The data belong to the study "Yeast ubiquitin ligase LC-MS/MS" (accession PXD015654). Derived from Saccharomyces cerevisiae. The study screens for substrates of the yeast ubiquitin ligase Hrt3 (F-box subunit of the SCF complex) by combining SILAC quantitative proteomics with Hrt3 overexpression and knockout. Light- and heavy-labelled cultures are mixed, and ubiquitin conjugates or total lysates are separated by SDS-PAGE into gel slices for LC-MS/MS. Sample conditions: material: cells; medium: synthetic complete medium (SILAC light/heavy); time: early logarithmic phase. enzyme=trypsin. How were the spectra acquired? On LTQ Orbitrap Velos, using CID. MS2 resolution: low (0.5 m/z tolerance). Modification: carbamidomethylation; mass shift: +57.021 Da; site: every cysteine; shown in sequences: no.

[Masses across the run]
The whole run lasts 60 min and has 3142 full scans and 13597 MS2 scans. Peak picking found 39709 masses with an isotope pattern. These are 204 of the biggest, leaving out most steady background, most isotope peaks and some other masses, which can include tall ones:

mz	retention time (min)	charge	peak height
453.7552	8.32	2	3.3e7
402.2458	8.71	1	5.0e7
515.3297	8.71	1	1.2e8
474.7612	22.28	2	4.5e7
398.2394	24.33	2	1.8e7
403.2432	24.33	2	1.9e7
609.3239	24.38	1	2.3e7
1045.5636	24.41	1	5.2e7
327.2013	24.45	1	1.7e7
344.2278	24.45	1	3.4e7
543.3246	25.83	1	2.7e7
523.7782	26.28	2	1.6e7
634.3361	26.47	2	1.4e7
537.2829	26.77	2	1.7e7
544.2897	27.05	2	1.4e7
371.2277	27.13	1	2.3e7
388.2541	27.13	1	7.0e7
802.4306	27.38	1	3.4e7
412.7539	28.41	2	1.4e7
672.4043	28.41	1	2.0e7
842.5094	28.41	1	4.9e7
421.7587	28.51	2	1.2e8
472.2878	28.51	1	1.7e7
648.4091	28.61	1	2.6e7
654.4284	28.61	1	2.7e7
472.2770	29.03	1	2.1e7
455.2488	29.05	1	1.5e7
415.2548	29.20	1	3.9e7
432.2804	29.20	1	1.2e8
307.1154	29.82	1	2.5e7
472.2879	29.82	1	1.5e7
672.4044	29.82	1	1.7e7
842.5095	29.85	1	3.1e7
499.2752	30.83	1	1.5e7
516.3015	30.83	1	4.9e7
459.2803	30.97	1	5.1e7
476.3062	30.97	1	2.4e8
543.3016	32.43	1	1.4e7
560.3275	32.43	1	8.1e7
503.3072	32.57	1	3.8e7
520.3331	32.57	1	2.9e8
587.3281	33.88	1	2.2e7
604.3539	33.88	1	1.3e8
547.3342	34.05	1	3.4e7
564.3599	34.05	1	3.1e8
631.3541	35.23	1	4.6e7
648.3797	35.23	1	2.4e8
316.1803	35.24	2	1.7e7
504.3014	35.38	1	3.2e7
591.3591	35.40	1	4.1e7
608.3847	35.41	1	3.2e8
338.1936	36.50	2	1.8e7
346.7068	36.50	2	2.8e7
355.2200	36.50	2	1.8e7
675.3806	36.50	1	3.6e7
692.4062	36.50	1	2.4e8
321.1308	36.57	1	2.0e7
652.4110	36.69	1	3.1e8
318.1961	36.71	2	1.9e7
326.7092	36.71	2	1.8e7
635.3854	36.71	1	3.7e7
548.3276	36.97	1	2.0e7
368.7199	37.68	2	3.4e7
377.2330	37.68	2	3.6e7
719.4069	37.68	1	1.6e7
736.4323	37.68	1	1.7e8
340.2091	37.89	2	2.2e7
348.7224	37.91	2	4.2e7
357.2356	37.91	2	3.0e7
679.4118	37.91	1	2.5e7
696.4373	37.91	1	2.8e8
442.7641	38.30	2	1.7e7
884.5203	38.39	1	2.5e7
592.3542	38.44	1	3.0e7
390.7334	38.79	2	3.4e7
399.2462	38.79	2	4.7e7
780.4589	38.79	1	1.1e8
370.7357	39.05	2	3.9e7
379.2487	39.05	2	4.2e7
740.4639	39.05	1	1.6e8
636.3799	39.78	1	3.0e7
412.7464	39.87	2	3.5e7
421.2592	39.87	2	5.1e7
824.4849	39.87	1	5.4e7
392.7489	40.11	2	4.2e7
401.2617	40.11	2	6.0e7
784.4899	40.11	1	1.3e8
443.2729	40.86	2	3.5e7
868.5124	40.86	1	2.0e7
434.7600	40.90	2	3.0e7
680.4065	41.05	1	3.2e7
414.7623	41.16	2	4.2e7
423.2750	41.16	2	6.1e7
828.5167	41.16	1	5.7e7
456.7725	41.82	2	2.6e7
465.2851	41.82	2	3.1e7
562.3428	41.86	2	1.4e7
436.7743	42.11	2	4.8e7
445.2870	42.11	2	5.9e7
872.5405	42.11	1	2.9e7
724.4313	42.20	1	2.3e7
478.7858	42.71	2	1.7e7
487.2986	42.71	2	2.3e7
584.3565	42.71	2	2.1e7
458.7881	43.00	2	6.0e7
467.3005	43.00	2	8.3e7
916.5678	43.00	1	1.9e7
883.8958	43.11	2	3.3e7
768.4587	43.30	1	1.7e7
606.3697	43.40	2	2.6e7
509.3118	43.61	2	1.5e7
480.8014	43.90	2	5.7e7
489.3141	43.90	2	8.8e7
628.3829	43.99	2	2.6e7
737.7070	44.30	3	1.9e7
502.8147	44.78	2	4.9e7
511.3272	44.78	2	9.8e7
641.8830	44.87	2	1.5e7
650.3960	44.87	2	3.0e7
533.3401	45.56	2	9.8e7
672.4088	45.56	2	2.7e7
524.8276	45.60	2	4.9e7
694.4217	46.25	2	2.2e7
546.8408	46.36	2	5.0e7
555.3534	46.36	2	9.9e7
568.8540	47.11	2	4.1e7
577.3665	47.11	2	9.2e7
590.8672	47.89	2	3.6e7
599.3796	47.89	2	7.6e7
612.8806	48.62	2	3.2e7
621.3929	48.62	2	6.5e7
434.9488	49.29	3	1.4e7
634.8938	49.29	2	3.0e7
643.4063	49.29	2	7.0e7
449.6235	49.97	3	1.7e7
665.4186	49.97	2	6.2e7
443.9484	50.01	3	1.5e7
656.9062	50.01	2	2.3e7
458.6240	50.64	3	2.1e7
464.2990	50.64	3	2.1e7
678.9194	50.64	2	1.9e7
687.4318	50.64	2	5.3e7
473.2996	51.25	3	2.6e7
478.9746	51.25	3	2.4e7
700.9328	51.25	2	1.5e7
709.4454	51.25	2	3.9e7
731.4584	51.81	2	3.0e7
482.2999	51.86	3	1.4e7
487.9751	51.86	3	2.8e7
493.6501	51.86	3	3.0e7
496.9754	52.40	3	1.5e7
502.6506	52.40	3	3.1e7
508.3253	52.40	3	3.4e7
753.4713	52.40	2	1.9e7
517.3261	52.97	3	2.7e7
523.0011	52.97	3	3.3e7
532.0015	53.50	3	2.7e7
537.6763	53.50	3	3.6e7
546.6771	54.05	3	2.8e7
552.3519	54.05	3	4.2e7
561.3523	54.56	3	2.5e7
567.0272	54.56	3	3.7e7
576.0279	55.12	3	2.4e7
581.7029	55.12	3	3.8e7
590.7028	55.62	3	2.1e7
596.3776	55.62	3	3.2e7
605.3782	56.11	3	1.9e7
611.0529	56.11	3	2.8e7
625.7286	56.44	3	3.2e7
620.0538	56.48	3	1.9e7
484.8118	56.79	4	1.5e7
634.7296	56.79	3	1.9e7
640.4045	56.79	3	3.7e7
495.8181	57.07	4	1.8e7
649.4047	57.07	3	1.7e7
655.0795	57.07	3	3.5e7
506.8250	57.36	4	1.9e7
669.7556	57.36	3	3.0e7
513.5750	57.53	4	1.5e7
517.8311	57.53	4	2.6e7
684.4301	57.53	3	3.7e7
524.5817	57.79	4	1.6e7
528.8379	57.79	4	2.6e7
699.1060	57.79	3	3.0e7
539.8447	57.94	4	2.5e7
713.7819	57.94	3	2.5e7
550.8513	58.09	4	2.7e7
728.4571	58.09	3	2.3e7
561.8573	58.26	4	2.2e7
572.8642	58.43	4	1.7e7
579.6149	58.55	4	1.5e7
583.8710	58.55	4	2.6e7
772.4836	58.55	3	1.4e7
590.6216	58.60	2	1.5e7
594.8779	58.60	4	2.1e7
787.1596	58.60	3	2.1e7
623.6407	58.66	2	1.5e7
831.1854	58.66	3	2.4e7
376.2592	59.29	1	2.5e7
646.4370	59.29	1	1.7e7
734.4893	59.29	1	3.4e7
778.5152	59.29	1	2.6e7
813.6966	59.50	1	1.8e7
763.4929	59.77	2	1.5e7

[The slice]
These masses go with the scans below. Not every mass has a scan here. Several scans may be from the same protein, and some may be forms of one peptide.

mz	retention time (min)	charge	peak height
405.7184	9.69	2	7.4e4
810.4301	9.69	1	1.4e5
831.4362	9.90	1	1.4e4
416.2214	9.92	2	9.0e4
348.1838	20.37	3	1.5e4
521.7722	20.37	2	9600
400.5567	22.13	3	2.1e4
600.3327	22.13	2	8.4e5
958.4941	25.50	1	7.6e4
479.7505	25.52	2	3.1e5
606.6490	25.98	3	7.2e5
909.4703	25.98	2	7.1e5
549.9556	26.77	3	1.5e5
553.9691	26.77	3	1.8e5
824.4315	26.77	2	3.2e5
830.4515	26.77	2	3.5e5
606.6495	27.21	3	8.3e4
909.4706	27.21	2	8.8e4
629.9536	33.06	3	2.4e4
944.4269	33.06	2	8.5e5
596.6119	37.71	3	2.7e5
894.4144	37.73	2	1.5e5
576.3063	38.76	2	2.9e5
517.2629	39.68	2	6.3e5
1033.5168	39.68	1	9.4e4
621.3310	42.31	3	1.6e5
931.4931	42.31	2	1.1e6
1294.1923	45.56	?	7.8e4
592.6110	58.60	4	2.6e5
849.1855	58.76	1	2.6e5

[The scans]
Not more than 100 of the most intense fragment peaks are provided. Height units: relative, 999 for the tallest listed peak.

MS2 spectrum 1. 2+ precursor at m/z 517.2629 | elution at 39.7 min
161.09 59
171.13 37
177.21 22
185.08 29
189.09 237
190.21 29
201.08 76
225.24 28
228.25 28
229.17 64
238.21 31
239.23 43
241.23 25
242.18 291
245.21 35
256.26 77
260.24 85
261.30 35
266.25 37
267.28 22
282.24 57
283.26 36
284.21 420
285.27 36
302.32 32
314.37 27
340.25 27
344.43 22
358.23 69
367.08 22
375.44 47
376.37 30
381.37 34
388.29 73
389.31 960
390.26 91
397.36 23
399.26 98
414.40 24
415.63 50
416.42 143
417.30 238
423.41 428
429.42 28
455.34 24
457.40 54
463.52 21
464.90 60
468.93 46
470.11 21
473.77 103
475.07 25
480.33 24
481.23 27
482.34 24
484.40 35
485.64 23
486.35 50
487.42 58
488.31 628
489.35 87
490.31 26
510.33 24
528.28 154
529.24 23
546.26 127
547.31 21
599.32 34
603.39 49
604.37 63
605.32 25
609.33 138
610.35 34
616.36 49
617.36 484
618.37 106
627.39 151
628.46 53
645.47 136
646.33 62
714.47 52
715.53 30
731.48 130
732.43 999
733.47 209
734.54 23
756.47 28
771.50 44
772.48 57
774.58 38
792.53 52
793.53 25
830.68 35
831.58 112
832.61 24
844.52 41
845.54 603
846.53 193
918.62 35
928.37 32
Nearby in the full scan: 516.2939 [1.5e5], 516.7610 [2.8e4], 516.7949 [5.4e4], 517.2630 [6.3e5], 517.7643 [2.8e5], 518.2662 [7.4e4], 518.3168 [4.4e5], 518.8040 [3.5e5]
Interpreted peaks: 185.08 is y(1) | 242.18 is y(2) | 389.31 is y(3) | 488.31 is y(4) | 617.36 is y(5) | 732.43 is y(6) | 845.54 is y(7) | 423.41 is y(7)²⁺ | 473.77 is y(8)²⁺ | 189.09 is b(2) | 417.30 is b(4) | 546.26 is b(5) | 645.47 is b(6) | 599.32 is y(5)-H2O | 171.13 is b(2)-H2O | 284.21 is b(3)-H2O | 399.26 is b(4)-H2O | 528.28 is b(5)-H2O | 627.39 is b(6)-H2O | 390.26 is y(3) iso1 | 489.35 is y(4) iso1 | 529.24 is b(5)-H2O iso1 | 547.31 is b(5) iso1 | 618.37 is y(5) iso1 | 628.46 is b(6)-H2O iso1 | 646.33 is b(6) iso1 | 733.47 is y(6) iso1 | 846.53 is y(7) iso1
Assignment: STLDEVFGR[+10.0083]
Conf.: almost certain
Protein: Uncharacterized protein YHR097C (YHR097C, P38809)

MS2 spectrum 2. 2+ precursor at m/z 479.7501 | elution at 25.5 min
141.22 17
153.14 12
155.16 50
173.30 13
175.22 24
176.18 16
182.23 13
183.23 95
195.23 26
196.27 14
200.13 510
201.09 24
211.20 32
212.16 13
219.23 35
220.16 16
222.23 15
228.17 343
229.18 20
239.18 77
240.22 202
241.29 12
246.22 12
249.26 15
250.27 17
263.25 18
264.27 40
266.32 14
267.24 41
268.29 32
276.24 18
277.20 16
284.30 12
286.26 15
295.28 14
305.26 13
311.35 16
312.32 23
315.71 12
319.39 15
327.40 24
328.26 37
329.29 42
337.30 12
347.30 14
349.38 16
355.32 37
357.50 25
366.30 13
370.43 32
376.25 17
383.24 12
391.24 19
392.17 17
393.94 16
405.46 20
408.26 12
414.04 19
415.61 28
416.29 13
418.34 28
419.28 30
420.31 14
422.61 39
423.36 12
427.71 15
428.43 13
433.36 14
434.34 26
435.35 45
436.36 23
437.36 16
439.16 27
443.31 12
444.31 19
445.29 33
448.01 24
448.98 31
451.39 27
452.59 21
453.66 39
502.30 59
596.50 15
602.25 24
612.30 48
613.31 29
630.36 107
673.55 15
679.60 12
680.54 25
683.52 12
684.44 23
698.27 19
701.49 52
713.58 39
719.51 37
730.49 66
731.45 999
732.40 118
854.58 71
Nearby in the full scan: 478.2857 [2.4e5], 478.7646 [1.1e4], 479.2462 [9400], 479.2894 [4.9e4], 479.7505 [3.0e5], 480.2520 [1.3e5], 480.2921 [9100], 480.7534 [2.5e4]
Interpreted peaks: 240.22 is y(2) | 355.32 is y(3) | 502.30 is y(4) | 630.36 is y(5) | 731.45 is y(6) | 228.17 is b(2) | 329.29 is b(3) | 719.51 is b(6) | 612.30 is y(5)-H2O | 211.20 is b(2)-NH3 | 312.32 is b(3)-NH3 | 200.13 is a(2) | 732.40 is y(6) iso1
Assignment: NITQFDSK[+6.0201]
Conf.: almost certain
Protein: Uncharacterized protein YHR097C (YHR097C, P38809)

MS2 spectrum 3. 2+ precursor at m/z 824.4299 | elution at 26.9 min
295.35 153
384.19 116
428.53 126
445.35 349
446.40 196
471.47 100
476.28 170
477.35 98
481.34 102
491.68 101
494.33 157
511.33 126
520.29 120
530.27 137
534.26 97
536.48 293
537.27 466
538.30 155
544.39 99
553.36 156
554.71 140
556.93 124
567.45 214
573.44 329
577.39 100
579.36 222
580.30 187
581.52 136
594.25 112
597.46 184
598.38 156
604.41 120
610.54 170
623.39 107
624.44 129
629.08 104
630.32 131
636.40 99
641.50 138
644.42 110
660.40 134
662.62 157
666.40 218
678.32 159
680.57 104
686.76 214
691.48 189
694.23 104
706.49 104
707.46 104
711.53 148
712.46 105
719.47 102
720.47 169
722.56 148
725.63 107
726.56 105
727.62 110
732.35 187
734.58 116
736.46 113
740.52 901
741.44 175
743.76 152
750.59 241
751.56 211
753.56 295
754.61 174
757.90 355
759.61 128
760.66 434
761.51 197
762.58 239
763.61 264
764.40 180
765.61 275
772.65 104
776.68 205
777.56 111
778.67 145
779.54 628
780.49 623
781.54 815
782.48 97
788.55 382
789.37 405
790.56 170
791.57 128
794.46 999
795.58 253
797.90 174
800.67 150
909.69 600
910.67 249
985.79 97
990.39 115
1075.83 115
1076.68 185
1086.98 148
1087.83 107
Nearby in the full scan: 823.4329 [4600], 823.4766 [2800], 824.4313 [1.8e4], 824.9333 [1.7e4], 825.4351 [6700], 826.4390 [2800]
Interpreted peaks: 445.35 is y(4) | 573.44 is y(5) | 686.76 is y(6) | 757.90 is y(7) | 985.79 is y(9) | 1086.98 is y(10) | 789.37 is y(15)²⁺ | 776.68 is b(8) | 1075.83 is b(11) | 544.39 is b(6)-H2O | 777.56 is b(8) iso1 | 1087.83 is y(10) iso1
Assignment: ANSSTTTLDAIKPNSK
Conf.: almost certain
Protein: Uncharacterized protein YHR097C (YHR097C, P38809)

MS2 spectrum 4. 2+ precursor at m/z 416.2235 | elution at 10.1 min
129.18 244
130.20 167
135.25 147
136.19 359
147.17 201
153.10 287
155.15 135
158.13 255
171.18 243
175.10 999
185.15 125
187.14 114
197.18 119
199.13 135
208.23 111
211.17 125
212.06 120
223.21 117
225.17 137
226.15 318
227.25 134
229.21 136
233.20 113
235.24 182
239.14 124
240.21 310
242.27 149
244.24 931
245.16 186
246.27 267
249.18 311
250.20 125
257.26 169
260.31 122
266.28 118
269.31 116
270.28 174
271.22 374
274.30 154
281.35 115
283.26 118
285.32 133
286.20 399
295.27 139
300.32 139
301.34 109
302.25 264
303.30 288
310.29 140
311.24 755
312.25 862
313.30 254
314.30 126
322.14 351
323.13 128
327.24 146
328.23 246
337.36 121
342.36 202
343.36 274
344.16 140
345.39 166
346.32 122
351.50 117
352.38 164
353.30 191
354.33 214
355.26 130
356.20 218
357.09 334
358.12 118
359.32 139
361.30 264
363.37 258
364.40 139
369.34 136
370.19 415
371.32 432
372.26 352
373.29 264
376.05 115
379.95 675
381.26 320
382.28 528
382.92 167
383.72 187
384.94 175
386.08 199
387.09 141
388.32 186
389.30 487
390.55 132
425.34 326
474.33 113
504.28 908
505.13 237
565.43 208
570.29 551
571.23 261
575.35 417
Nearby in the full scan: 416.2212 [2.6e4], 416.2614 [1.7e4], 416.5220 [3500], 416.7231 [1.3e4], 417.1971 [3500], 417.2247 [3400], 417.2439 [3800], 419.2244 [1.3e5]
Interpreted peaks: 147.17 is y(1) | 244.24 is y(2) | 504.28 is y(4) | 575.35 is y(5) | 257.26 is b(2) | 328.23 is b(3) | 425.34 is b(4) | 226.15 is y(2)-H2O | 389.30 is y(3)-H2O | 239.14 is b(2)-H2O | 310.29 is b(3)-H2O | 229.21 is a(2) | 136.19 is immonium Y | 505.13 is y(4) iso1
Assignment: QQAPYPK
Conf.: almost certain
Protein: Uncharacterized protein YHR097C (YHR097C, P38809)

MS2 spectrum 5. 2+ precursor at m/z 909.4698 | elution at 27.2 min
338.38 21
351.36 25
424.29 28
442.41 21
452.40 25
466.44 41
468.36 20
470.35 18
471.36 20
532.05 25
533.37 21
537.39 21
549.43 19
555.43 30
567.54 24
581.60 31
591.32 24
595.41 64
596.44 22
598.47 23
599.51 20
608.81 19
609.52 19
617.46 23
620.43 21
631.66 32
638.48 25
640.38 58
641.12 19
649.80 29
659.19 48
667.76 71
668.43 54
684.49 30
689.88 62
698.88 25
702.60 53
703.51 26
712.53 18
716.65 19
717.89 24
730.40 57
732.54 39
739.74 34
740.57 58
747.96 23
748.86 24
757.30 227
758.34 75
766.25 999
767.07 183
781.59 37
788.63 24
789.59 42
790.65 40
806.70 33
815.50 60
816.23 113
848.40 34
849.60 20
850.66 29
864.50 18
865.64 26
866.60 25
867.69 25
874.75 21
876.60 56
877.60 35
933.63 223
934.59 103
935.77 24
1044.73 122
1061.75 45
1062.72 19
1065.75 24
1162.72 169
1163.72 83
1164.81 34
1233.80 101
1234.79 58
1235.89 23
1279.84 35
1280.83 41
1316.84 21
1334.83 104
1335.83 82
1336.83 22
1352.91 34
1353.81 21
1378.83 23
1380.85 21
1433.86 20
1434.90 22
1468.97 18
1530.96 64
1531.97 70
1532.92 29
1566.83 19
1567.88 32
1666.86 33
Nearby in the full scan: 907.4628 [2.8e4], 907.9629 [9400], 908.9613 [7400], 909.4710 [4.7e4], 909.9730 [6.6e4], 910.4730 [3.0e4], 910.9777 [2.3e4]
Interpreted peaks: 351.36 is y(3) | 595.41 is y(5) | 732.54 is y(6) | 789.59 is y(7) | 876.60 is y(8) | 933.63 is y(9) | 1061.75 is y(10) | 1162.72 is y(11) | 1233.80 is y(12) | 617.46 is y(12)²⁺ | 1334.83 is y(13) | 1530.96 is y(15) | 766.25 is y(15)²⁺ | 1352.91 is b(14) | 1566.83 is b(16) | 1044.73 is y(10)-NH3 | 1316.84 is y(13)-H2O | 567.54 is b(6)-H2O | 638.48 is b(7)-H2O | 596.44 is y(5) iso1 | 877.60 is y(8) iso1 | 934.59 is y(9) iso1 | 1062.72 is y(10) iso1 | 1163.72 is y(11) iso1 | 1234.79 is y(12) iso1 | 1335.83 is y(13) iso1 | 1353.81 is b(14) iso1 | 1531.97 is y(15) iso1
Assignment: TSVPVTATQGSGHEDVVK[+6.0201]
Conf.: almost certain
Protein: Uncharacterized protein YHR097C (YHR097C, P38809)

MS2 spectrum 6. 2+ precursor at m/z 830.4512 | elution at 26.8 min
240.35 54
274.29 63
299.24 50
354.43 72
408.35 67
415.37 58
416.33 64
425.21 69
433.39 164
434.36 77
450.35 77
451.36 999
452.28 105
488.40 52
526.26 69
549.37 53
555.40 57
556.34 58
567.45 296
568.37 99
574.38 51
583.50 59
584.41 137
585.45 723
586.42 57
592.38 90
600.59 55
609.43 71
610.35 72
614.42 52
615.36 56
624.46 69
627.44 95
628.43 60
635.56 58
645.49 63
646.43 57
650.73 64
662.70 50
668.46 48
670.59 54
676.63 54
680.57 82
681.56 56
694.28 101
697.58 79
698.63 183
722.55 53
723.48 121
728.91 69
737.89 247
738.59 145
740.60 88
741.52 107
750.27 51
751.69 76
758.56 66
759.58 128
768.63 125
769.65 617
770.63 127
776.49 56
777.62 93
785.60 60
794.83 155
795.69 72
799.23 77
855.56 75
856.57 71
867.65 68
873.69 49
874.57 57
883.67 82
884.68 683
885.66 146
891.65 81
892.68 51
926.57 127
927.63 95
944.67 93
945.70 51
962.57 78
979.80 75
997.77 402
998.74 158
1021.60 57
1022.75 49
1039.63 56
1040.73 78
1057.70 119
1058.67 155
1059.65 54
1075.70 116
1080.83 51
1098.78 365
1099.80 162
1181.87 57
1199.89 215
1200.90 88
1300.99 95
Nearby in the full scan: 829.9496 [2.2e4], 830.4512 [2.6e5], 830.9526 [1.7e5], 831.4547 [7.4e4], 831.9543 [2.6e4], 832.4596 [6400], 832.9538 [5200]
Relative to scan 3, the neutral mass is about 12.04 Da heavier. Recurring here: that scan's b(8) and b(11). Shifted by that mass: scan 3's y(5) to 585.45, y(6) to 698.63, y(7) to 769.65, y(9) to 997.77, y(10) to 1098.78.
Interpreted peaks: 240.35 is y(2) | 354.43 is y(3) | 451.36 is y(4) | 585.45 is y(5) | 698.63 is y(6) | 769.65 is y(7) | 884.68 is y(8) | 997.77 is y(9) | 1098.78 is y(10) | 1199.89 is y(11) | 1300.99 is y(12) | 776.49 is b(8) | 891.65 is b(9) | 962.57 is b(10) | 1075.70 is b(11) | 567.45 is y(5)-H2O | 680.57 is y(6)-H2O | 751.69 is y(7)-H2O | 867.65 is y(8)-NH3 | 979.80 is y(9)-H2O | 1080.83 is y(10)-H2O | 645.49 is b(7)-H2O | 758.56 is b(8)-H2O | 759.58 is b(8)-NH3 | 874.57 is b(9)-NH3 | 944.67 is b(10)-H2O | 1057.70 is b(11)-H2O | 1058.67 is b(11)-NH3 | 433.39 is a(5) or y(4)-H2O | 452.28 is y(4) iso1 | 568.37 is y(5)-H2O iso1 | 586.42 is y(5) iso1 | 770.63 is y(7) iso1 | 885.66 is y(8) iso1 | 892.68 is b(9) iso1 | 998.74 is y(9) iso1 | 1059.65 is b(11)-NH3 iso1 | 1099.80 is y(10) iso1 | 1200.90 is y(11) iso1
Assignment: ANSSTTTLDAIK[+6.0201]PNSK[+6.0201]
Conf.: almost certain
Protein: Uncharacterized protein YHR097C (YHR097C, P38809)

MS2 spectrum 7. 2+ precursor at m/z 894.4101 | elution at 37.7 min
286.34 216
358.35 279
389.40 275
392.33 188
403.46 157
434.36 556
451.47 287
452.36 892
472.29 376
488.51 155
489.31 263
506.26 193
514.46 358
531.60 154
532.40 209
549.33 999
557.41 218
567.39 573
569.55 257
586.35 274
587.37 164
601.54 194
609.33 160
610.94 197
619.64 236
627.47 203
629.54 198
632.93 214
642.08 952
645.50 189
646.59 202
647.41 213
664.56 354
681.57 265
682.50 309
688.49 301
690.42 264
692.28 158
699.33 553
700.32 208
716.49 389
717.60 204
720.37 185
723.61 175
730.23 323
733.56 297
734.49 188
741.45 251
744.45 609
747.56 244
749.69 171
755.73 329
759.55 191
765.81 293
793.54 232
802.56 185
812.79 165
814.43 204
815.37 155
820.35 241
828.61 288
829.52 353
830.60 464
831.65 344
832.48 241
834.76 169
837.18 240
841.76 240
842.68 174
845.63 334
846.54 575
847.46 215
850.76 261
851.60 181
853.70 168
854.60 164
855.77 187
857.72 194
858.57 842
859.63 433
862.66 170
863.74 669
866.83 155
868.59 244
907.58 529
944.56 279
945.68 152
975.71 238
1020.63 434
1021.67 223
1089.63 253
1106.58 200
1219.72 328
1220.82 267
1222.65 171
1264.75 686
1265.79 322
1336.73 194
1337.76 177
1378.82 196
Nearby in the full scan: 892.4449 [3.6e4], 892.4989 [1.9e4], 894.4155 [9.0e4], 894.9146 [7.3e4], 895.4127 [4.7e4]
Interpreted peaks: 452.36 is y(3) | 567.39 is y(4) | 682.50 is y(5) | 642.08 is y(10)²⁺ | 699.33 is y(11)²⁺ | 392.33 is b(3) | 506.26 is b(4) | 1106.58 is b(9) | 1336.73 is b(11) | 489.31 is b(4)-NH3 | 586.35 is b(5)-NH3 | 1337.76 is b(11) iso1
Assignment: NYNNPFLNEDDTR[+10.0083]R[+10.0083]
Conf.: almost certain
Protein: Uncharacterized protein YHR097C (YHR097C, P38809)

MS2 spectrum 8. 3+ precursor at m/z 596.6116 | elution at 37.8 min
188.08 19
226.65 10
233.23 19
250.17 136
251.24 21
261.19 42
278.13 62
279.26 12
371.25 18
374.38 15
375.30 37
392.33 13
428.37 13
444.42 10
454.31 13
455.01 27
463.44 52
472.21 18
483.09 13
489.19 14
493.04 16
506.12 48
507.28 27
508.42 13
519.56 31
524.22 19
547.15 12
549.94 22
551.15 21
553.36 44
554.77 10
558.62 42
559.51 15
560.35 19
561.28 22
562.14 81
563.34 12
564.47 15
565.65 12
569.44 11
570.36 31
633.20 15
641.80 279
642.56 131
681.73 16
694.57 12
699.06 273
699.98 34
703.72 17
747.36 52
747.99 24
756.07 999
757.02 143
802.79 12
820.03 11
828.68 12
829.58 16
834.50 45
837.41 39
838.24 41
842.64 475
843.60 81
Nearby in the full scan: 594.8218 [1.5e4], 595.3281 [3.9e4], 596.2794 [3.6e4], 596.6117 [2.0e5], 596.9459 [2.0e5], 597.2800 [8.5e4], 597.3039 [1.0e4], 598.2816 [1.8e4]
Same neutral mass as scan 7, at another charge and at about the same time. Recurring here: scan 7's b(4), y(10)²⁺ and y(11)²⁺.
Interpreted peaks: 463.44 is y(7)²⁺ | 641.80 is y(10)²⁺ | 699.06 is y(11)²⁺ | 756.07 is y(12)²⁺ | 837.41 is y(13)²⁺ | 278.13 is b(2) | 506.12 is b(4) | 261.19 is b(2)-NH3 | 250.17 is a(2)
Assignment: NYNNPFLNEDDTR[+10.0083]R[+10.0083]
Conf.: almost certain
Protein: Uncharacterized protein YHR097C (YHR097C, P38809)

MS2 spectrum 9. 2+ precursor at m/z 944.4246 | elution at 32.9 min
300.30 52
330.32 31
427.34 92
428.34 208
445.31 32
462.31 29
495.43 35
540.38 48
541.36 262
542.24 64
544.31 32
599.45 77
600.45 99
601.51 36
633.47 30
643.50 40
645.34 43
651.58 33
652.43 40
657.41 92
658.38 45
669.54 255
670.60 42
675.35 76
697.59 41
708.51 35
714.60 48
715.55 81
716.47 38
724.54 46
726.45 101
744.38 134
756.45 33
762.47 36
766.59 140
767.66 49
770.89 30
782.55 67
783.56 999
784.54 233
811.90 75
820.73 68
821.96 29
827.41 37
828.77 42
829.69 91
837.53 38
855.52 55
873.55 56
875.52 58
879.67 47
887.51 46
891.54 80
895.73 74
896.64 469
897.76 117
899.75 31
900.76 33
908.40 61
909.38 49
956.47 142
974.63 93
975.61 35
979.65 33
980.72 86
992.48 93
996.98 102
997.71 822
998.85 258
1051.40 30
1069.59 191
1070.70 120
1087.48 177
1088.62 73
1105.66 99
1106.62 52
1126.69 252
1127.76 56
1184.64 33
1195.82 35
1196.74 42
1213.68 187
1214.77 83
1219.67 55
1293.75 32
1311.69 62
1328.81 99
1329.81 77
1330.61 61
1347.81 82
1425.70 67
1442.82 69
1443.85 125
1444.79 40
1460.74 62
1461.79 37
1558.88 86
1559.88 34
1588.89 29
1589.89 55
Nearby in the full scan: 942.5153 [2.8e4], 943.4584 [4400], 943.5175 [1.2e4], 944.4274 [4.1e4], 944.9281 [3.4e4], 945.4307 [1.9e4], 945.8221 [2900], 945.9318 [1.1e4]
Interpreted peaks: 300.30 is y(2) | 428.34 is y(3) | 541.36 is y(4) | 669.54 is y(5) | 783.56 is y(6) | 896.64 is y(7) | 997.71 is y(8) | 1126.69 is y(9) | 1213.68 is y(10) | 1328.81 is y(11) | 1443.85 is y(12) | 1558.88 is y(13) | 829.69 is y(14)²⁺ | 330.32 is b(3) | 445.31 is b(4) | 675.35 is b(6) | 762.47 is b(7) | 891.54 is b(8) | 992.48 is b(9) | 1105.66 is b(10) | 1219.67 is b(11) | 1347.81 is b(12) | 1460.74 is b(13) | 1588.89 is b(14) | 651.58 is y(5)-H2O | 652.43 is y(5)-NH3 | 766.59 is y(6)-NH3 | 879.67 is y(7)-NH3 | 979.65 is y(8)-H2O | 980.72 is y(8)-NH3 | 1195.82 is y(10)-H2O | 1196.74 is y(10)-NH3 | 1311.69 is y(11)-NH3 | 1425.70 is y(12)-H2O | 427.34 is b(4)-H2O | 657.41 is b(6)-H2O | 744.38 is b(7)-H2O | 873.55 is b(8)-H2O | 1442.82 is b(13)-H2O | 542.24 is y(4) iso1 | 670.60 is y(5) iso1 | 767.66 is y(6)-NH3 iso1 | 784.54 is y(6) iso1 | 897.76 is y(7) iso1 | 998.85 is y(8) iso1 | 1106.62 is b(10) iso1 | 1127.76 is y(9) iso1 | 1214.77 is y(10) iso1 | 1444.79 is y(12) iso1 | 1461.79 is b(13) iso1 | 1559.88 is y(13) iso1
Assignment: ETVDDDSETLNQLQDR[+10.0083]
Conf.: almost certain
Protein: Uncharacterized protein YHR097C (YHR097C, P38809)

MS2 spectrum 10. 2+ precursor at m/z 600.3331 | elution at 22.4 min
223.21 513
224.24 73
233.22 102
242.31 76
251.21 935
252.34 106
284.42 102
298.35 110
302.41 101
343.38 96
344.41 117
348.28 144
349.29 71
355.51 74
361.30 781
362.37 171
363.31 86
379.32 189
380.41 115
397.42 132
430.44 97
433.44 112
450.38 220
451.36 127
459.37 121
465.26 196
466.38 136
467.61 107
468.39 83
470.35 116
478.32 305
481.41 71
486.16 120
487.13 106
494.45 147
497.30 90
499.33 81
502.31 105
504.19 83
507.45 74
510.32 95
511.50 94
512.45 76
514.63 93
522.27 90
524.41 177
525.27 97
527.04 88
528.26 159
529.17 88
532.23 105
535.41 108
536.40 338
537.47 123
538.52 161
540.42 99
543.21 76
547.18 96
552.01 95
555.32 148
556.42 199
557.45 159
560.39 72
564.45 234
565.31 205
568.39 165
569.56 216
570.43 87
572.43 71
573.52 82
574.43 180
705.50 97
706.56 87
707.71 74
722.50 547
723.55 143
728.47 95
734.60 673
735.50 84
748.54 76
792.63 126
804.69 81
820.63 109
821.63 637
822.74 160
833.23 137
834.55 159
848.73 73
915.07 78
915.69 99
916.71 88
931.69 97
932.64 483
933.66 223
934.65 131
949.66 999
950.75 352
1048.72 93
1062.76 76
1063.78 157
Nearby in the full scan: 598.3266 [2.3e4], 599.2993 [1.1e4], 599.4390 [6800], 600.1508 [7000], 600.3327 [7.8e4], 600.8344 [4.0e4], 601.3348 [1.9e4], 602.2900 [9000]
Interpreted peaks: 494.45 is y(4) | 722.50 is y(6) | 821.63 is y(7) | 949.66 is y(8) | 1062.76 is y(9) | 251.21 is b(2) | 379.32 is b(3) | 478.32 is b(4) | 705.50 is y(6)-NH3 | 233.22 is b(2)-H2O | 361.30 is b(3)-H2O | 574.43 is b(5)-H2O | 223.21 is a(2) | 450.38 is a(4) | 723.55 is y(6) iso1 | 822.74 is y(7) iso1 | 950.75 is y(8) iso1
Assignment: HLQVNNNNLK[+6.0201]
Conf.: almost certain
Protein: Uncharacterized protein YHR097C (YHR097C, P38809)

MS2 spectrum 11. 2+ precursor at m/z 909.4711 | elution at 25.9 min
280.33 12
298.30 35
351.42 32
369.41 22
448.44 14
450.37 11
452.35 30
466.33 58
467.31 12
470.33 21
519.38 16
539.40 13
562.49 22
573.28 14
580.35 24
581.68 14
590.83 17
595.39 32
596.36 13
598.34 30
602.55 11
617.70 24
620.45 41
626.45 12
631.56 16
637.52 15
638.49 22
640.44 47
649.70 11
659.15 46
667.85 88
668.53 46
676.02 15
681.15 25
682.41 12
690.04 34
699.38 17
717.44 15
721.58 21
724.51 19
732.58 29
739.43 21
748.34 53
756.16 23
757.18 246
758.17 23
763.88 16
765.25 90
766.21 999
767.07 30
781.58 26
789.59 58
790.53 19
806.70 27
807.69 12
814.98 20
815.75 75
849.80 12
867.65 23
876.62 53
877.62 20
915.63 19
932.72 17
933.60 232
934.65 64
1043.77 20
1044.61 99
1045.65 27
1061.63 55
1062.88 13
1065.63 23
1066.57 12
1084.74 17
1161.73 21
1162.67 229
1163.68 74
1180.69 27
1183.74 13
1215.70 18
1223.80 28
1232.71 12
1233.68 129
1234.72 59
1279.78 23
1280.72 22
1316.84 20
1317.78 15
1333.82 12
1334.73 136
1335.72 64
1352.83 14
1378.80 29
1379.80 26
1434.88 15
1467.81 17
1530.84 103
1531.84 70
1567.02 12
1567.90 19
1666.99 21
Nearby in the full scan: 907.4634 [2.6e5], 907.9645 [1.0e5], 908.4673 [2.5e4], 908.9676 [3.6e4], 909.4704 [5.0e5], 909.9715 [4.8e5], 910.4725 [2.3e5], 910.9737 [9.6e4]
The same precursor as scan 5. The peaks in common include scan 5's y(8), y(9), y(10), y(11), y(12), y(13), y(15) and y(15)²⁺.
Interpreted peaks: 351.42 is y(3) | 595.39 is y(5) | 732.58 is y(6) | 789.59 is y(7) | 876.62 is y(8) | 933.60 is y(9) | 1061.63 is y(10) | 1162.67 is y(11) | 1233.68 is y(12) | 1334.73 is y(13) | 1530.84 is y(15) | 766.21 is y(15)²⁺ | 815.75 is y(16)²⁺ | 1223.80 is b(13) | 1044.61 is y(10)-NH3 | 757.18 is y(15)-H2O²⁺ | 638.49 is b(7)-H2O | 739.43 is b(8)-H2O | 867.65 is b(9)-H2O | 667.85 is y(13)²⁺ or b(14)-H2O²⁺ | 596.36 is y(5) iso1 | 790.53 is y(7) iso1 | 877.62 is y(8) iso1 | 934.65 is y(9) iso1 | 1045.65 is y(10)-NH3 iso1 | 1163.68 is y(11) iso1 | 1234.72 is y(12) iso1 | 1531.84 is y(15) iso1
Assignment: TSVPVTATQGSGHEDVVK[+6.0201]
Conf.: almost certain
Protein: Uncharacterized protein YHR097C (YHR097C, P38809)

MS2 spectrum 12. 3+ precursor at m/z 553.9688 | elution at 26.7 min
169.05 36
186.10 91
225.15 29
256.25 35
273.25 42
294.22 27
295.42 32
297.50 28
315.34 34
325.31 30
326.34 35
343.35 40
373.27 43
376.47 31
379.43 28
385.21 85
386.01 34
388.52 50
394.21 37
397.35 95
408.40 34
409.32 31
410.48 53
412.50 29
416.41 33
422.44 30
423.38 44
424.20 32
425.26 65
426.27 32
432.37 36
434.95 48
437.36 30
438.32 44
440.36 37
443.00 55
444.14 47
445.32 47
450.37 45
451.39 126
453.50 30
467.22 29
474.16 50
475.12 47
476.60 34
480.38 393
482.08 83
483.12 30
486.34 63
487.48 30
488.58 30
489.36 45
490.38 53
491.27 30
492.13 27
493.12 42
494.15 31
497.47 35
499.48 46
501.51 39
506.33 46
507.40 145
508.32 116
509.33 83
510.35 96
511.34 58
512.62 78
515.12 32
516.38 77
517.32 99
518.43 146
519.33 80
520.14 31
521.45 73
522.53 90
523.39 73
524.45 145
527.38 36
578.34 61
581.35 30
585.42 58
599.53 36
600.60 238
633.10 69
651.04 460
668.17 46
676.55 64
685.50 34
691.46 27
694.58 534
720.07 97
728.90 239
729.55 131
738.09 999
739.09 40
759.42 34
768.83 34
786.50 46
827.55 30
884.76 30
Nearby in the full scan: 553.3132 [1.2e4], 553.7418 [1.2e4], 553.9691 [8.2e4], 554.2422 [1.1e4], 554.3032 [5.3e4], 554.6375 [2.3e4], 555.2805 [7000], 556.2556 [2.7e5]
Interpreted peaks: 451.39 is y(4) | 585.42 is y(5) | 385.21 is y(7)²⁺ | 600.60 is y(11)²⁺ | 651.04 is y(12)²⁺ | 694.58 is y(13)²⁺ | 738.09 is y(14)²⁺ | 186.10 is b(2) | 482.08 is b(10)²⁺ | 728.90 is y(14)-H2O²⁺
Assignment: ANSSTTTLDAIK[+6.0201]PNSK[+6.0201]
Conf.: almost certain
Protein: Uncharacterized protein YHR097C (YHR097C, P38809)

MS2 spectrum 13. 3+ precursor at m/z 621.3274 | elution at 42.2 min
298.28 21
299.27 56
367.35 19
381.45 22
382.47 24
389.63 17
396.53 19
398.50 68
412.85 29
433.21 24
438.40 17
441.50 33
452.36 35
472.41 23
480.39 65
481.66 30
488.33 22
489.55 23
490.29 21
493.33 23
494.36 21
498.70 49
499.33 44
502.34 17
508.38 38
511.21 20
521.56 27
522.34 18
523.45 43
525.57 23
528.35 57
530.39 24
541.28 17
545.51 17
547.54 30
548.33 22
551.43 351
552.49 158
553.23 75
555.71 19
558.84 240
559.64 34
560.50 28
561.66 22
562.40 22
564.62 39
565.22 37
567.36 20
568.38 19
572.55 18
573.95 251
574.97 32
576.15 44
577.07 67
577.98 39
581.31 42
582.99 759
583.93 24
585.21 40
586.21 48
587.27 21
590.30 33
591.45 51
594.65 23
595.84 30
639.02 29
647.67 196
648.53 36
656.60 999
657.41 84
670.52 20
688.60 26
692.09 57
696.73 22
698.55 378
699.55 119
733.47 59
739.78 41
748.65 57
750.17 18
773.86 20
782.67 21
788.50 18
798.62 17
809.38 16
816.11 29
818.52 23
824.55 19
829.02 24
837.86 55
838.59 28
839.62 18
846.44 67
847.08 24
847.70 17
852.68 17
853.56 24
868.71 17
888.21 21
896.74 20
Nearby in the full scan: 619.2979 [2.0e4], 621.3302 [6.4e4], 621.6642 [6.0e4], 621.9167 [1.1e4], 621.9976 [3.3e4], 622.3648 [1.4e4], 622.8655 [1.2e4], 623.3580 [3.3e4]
Interpreted peaks: 299.27 is y(3) | 499.33 is y(5) | 582.99 is y(12)²⁺ | 656.60 is y(13)²⁺ | 480.39 is b(5) | 551.43 is b(6) | 698.55 is b(7) | 573.95 is y(12)-H2O²⁺ | 647.67 is y(13)-H2O²⁺ | 552.49 is b(6) iso1 | 699.55 is b(7) iso1
Assignment: VAPVLAFPADGPNNTVGGR[+10.0083]
Conf.: highly likely
Protein: Uncharacterized protein YHR097C (YHR097C, P38809)

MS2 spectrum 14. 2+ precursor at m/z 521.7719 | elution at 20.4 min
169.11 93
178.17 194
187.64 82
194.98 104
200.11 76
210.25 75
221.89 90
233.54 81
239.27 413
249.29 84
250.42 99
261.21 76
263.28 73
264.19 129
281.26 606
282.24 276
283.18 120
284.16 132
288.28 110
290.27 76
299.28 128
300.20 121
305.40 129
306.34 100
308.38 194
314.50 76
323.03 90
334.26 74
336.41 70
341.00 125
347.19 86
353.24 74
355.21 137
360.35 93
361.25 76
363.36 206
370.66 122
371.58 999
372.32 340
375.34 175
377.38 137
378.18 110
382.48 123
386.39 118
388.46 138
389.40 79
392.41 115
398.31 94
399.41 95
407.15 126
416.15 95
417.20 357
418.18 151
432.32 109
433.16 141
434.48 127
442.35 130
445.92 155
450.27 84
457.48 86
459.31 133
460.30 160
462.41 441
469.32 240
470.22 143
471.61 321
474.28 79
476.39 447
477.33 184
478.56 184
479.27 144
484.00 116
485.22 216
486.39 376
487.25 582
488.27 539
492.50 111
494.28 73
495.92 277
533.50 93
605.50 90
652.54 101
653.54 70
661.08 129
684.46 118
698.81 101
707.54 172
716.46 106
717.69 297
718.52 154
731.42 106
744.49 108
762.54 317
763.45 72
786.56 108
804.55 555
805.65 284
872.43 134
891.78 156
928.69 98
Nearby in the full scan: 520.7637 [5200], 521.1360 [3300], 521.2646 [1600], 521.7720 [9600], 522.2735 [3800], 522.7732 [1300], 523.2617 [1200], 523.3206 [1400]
Interpreted peaks: 281.26 is y(2) | 717.69 is y(6) | 804.55 is y(7) | 471.61 is y(8)²⁺ | 239.27 is b(2) | 762.54 is b(7) | 263.28 is y(2)-H2O | 744.49 is b(7)-H2O | 872.43 is b(8)-H2O | 718.52 is y(6) iso1 | 763.45 is b(7) iso1 | 805.65 is y(7) iso1
Assignment: THSGHLEQK[+6.0201]
Conf.: highly likely
Protein: Uncharacterized protein YHR097C (YHR097C, P38809)

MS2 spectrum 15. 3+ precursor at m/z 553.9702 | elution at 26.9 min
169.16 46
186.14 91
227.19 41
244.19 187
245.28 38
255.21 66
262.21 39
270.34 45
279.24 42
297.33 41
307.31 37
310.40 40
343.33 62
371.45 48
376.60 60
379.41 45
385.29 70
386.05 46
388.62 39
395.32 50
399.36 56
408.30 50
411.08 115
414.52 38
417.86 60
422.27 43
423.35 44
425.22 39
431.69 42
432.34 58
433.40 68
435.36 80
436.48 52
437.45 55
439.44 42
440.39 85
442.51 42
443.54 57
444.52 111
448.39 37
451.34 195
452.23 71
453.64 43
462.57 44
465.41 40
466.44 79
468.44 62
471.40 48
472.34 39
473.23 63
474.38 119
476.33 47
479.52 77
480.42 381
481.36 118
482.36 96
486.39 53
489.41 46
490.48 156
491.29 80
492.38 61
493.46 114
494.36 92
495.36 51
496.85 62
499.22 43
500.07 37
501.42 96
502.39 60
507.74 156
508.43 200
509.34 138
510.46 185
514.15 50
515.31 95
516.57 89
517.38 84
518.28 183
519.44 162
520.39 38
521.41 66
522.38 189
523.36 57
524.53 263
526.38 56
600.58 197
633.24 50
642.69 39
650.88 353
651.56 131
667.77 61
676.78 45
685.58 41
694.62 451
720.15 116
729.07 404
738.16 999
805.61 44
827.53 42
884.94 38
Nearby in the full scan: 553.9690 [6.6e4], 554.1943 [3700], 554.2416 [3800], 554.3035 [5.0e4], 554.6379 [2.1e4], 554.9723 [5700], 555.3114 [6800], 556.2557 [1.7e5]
Same precursor as scan 12 and at about the same time. Shared peaks include that scan's b(2), y(4), y(11)²⁺, y(12)²⁺, y(13)²⁺ and y(14)²⁺.
Interpreted peaks: 451.34 is y(4) | 600.58 is y(11)²⁺ | 650.88 is y(12)²⁺ | 694.62 is y(13)²⁺ | 738.16 is y(14)²⁺ | 186.14 is b(2) | 490.48 is y(9)-H2O²⁺ | 729.07 is y(14)-H2O²⁺ | 452.23 is y(4) iso1
Assignment: ANSSTTTLDAIK[+6.0201]PNSK[+6.0201]
Conf.: almost certain
Protein: Uncharacterized protein YHR097C (YHR097C, P38809)

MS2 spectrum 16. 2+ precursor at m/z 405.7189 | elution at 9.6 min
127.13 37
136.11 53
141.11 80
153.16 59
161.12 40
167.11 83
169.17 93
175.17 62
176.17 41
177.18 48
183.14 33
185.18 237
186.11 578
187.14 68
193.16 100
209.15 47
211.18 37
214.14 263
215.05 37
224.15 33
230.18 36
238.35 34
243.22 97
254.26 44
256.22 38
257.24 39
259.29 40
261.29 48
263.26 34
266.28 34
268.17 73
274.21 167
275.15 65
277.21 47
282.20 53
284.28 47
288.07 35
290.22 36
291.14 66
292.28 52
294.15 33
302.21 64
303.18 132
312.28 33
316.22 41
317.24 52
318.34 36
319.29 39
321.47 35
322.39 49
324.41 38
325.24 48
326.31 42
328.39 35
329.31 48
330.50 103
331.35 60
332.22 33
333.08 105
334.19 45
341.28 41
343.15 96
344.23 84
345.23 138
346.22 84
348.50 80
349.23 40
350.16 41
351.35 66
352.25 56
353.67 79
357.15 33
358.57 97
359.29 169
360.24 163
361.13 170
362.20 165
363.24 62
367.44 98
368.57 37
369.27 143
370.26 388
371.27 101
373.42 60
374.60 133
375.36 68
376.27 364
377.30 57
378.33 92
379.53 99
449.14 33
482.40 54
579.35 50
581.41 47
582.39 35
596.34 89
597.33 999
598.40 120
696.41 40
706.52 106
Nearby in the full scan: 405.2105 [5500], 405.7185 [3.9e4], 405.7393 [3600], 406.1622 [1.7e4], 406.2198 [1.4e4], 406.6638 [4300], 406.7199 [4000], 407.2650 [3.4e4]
Interpreted peaks: 153.16 is y(1) | 268.17 is y(2) | 597.33 is y(5) | 696.41 is y(6) | 214.14 is b(2) | 579.35 is y(5)-H2O | 186.11 is a(2) | 598.40 is y(5) iso1
Assignment: NVDTIDK[+6.0201]
Conf.: highly likely
Protein: Uncharacterized protein YHR097C (YHR097C, P38809) (or a close relative)

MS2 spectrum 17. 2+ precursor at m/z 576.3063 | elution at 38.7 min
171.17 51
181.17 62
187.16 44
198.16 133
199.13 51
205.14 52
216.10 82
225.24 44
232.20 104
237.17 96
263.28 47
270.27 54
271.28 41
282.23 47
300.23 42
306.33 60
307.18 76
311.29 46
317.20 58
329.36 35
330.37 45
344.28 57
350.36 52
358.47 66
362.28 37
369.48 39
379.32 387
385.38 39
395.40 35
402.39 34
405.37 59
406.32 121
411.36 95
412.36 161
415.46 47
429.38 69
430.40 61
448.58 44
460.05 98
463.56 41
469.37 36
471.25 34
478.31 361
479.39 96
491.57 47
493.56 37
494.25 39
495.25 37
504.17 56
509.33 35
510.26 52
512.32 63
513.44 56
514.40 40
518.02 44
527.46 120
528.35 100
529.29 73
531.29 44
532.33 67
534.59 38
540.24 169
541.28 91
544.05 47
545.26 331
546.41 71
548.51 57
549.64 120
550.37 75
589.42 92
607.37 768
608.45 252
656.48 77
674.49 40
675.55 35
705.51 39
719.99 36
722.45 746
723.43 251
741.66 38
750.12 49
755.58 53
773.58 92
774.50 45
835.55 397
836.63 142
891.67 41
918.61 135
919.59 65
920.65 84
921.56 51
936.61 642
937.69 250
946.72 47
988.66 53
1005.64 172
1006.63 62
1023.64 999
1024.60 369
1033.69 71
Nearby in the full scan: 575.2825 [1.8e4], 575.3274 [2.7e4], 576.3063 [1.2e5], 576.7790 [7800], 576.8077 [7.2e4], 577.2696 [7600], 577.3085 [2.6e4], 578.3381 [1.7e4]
Interpreted peaks: 232.20 is y(2) | 379.32 is y(3) | 478.31 is y(4) | 607.37 is y(5) | 722.45 is y(6) | 835.55 is y(7) | 936.61 is y(8) | 1023.64 is y(9) | 216.10 is b(2) | 317.20 is b(3) | 430.40 is b(4) | 545.26 is b(5) | 674.49 is b(6) | 773.58 is b(7) | 920.65 is b(8) | 589.42 is y(5)-H2O | 918.61 is y(8)-H2O | 1005.64 is y(9)-H2O | 198.16 is b(2)-H2O | 300.23 is b(3)-NH3 | 412.36 is b(4)-H2O | 527.46 is b(5)-H2O | 656.48 is b(6)-H2O | 755.58 is b(7)-H2O | 402.39 is a(4) | 479.39 is y(4) iso1 | 546.41 is b(5) iso1 | 608.45 is y(5) iso1 | 723.43 is y(6) iso1 | 774.50 is b(7) iso1 | 836.63 is y(7) iso1 | 921.56 is b(8) iso1 | 937.69 is y(8) iso1 | 1024.60 is y(9) iso1
Assignment: KSTLDEVFGR
Conf.: almost certain
Protein: Uncharacterized protein YHR097C (YHR097C, P38809)

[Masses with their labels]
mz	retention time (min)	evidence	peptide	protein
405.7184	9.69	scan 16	NVDTIDK[+6.0201]	YHR097C (or a close relative)
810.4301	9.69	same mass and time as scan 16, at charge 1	NVDTIDK[+6.0201]	YHR097C (or a close relative)
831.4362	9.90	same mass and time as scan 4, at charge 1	QQAPYPK	YHR097C
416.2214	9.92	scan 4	QQAPYPK	YHR097C
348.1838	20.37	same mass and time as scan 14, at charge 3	THSGHLEQK[+6.0201]	YHR097C
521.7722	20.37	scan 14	THSGHLEQK[+6.0201]	YHR097C
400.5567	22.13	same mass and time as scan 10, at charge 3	HLQVNNNNLK[+6.0201]	YHR097C
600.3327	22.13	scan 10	HLQVNNNNLK[+6.0201]	YHR097C
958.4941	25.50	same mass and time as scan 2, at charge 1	NITQFDSK[+6.0201]	YHR097C
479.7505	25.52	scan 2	NITQFDSK[+6.0201]	YHR097C
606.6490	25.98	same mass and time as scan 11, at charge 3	TSVPVTATQGSGHEDVVK[+6.0201]	YHR097C
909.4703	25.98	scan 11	TSVPVTATQGSGHEDVVK[+6.0201]	YHR097C
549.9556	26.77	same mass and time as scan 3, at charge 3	ANSSTTTLDAIKPNSK	YHR097C
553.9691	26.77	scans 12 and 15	ANSSTTTLDAIK[+6.0201]PNSK[+6.0201]	YHR097C
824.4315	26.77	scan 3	ANSSTTTLDAIKPNSK	YHR097C
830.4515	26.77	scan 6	ANSSTTTLDAIK[+6.0201]PNSK[+6.0201]	YHR097C
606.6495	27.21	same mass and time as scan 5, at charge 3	TSVPVTATQGSGHEDVVK[+6.0201]	YHR097C
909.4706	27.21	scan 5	TSVPVTATQGSGHEDVVK[+6.0201]	YHR097C
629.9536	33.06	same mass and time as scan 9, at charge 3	ETVDDDSETLNQLQDR[+10.0083]	YHR097C
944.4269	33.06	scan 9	ETVDDDSETLNQLQDR[+10.0083]	YHR097C
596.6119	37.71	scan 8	NYNNPFLNEDDTR[+10.0083]R[+10.0083]	YHR097C
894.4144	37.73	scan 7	NYNNPFLNEDDTR[+10.0083]R[+10.0083]	YHR097C
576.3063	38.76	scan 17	KSTLDEVFGR	YHR097C
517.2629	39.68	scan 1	STLDEVFGR[+10.0083]	YHR097C
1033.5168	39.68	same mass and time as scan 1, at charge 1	STLDEVFGR[+10.0083]	YHR097C
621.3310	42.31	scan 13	VAPVLAFPADGPNNTVGGR[+10.0083]	YHR097C
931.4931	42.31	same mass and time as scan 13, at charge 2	VAPVLAFPADGPNNTVGGR[+10.0083]	YHR097C
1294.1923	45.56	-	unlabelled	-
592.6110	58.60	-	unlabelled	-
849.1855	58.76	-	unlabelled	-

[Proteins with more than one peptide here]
- Scans 1, 2, 3, 4, 5, 6, 7, 8, 9, 10, 11, 12, 13, 14, 15, 16 and 17: 12 peptides of Uncharacterized protein YHR097C (YHR097C, P38809). These scans cover residues 40-53, 79-85, 129-135, 165-183, 187-212, 219-242, 300-309, 313-321 and 328-345 of its 366 residues. 1 of the peptides could also come from a close relative.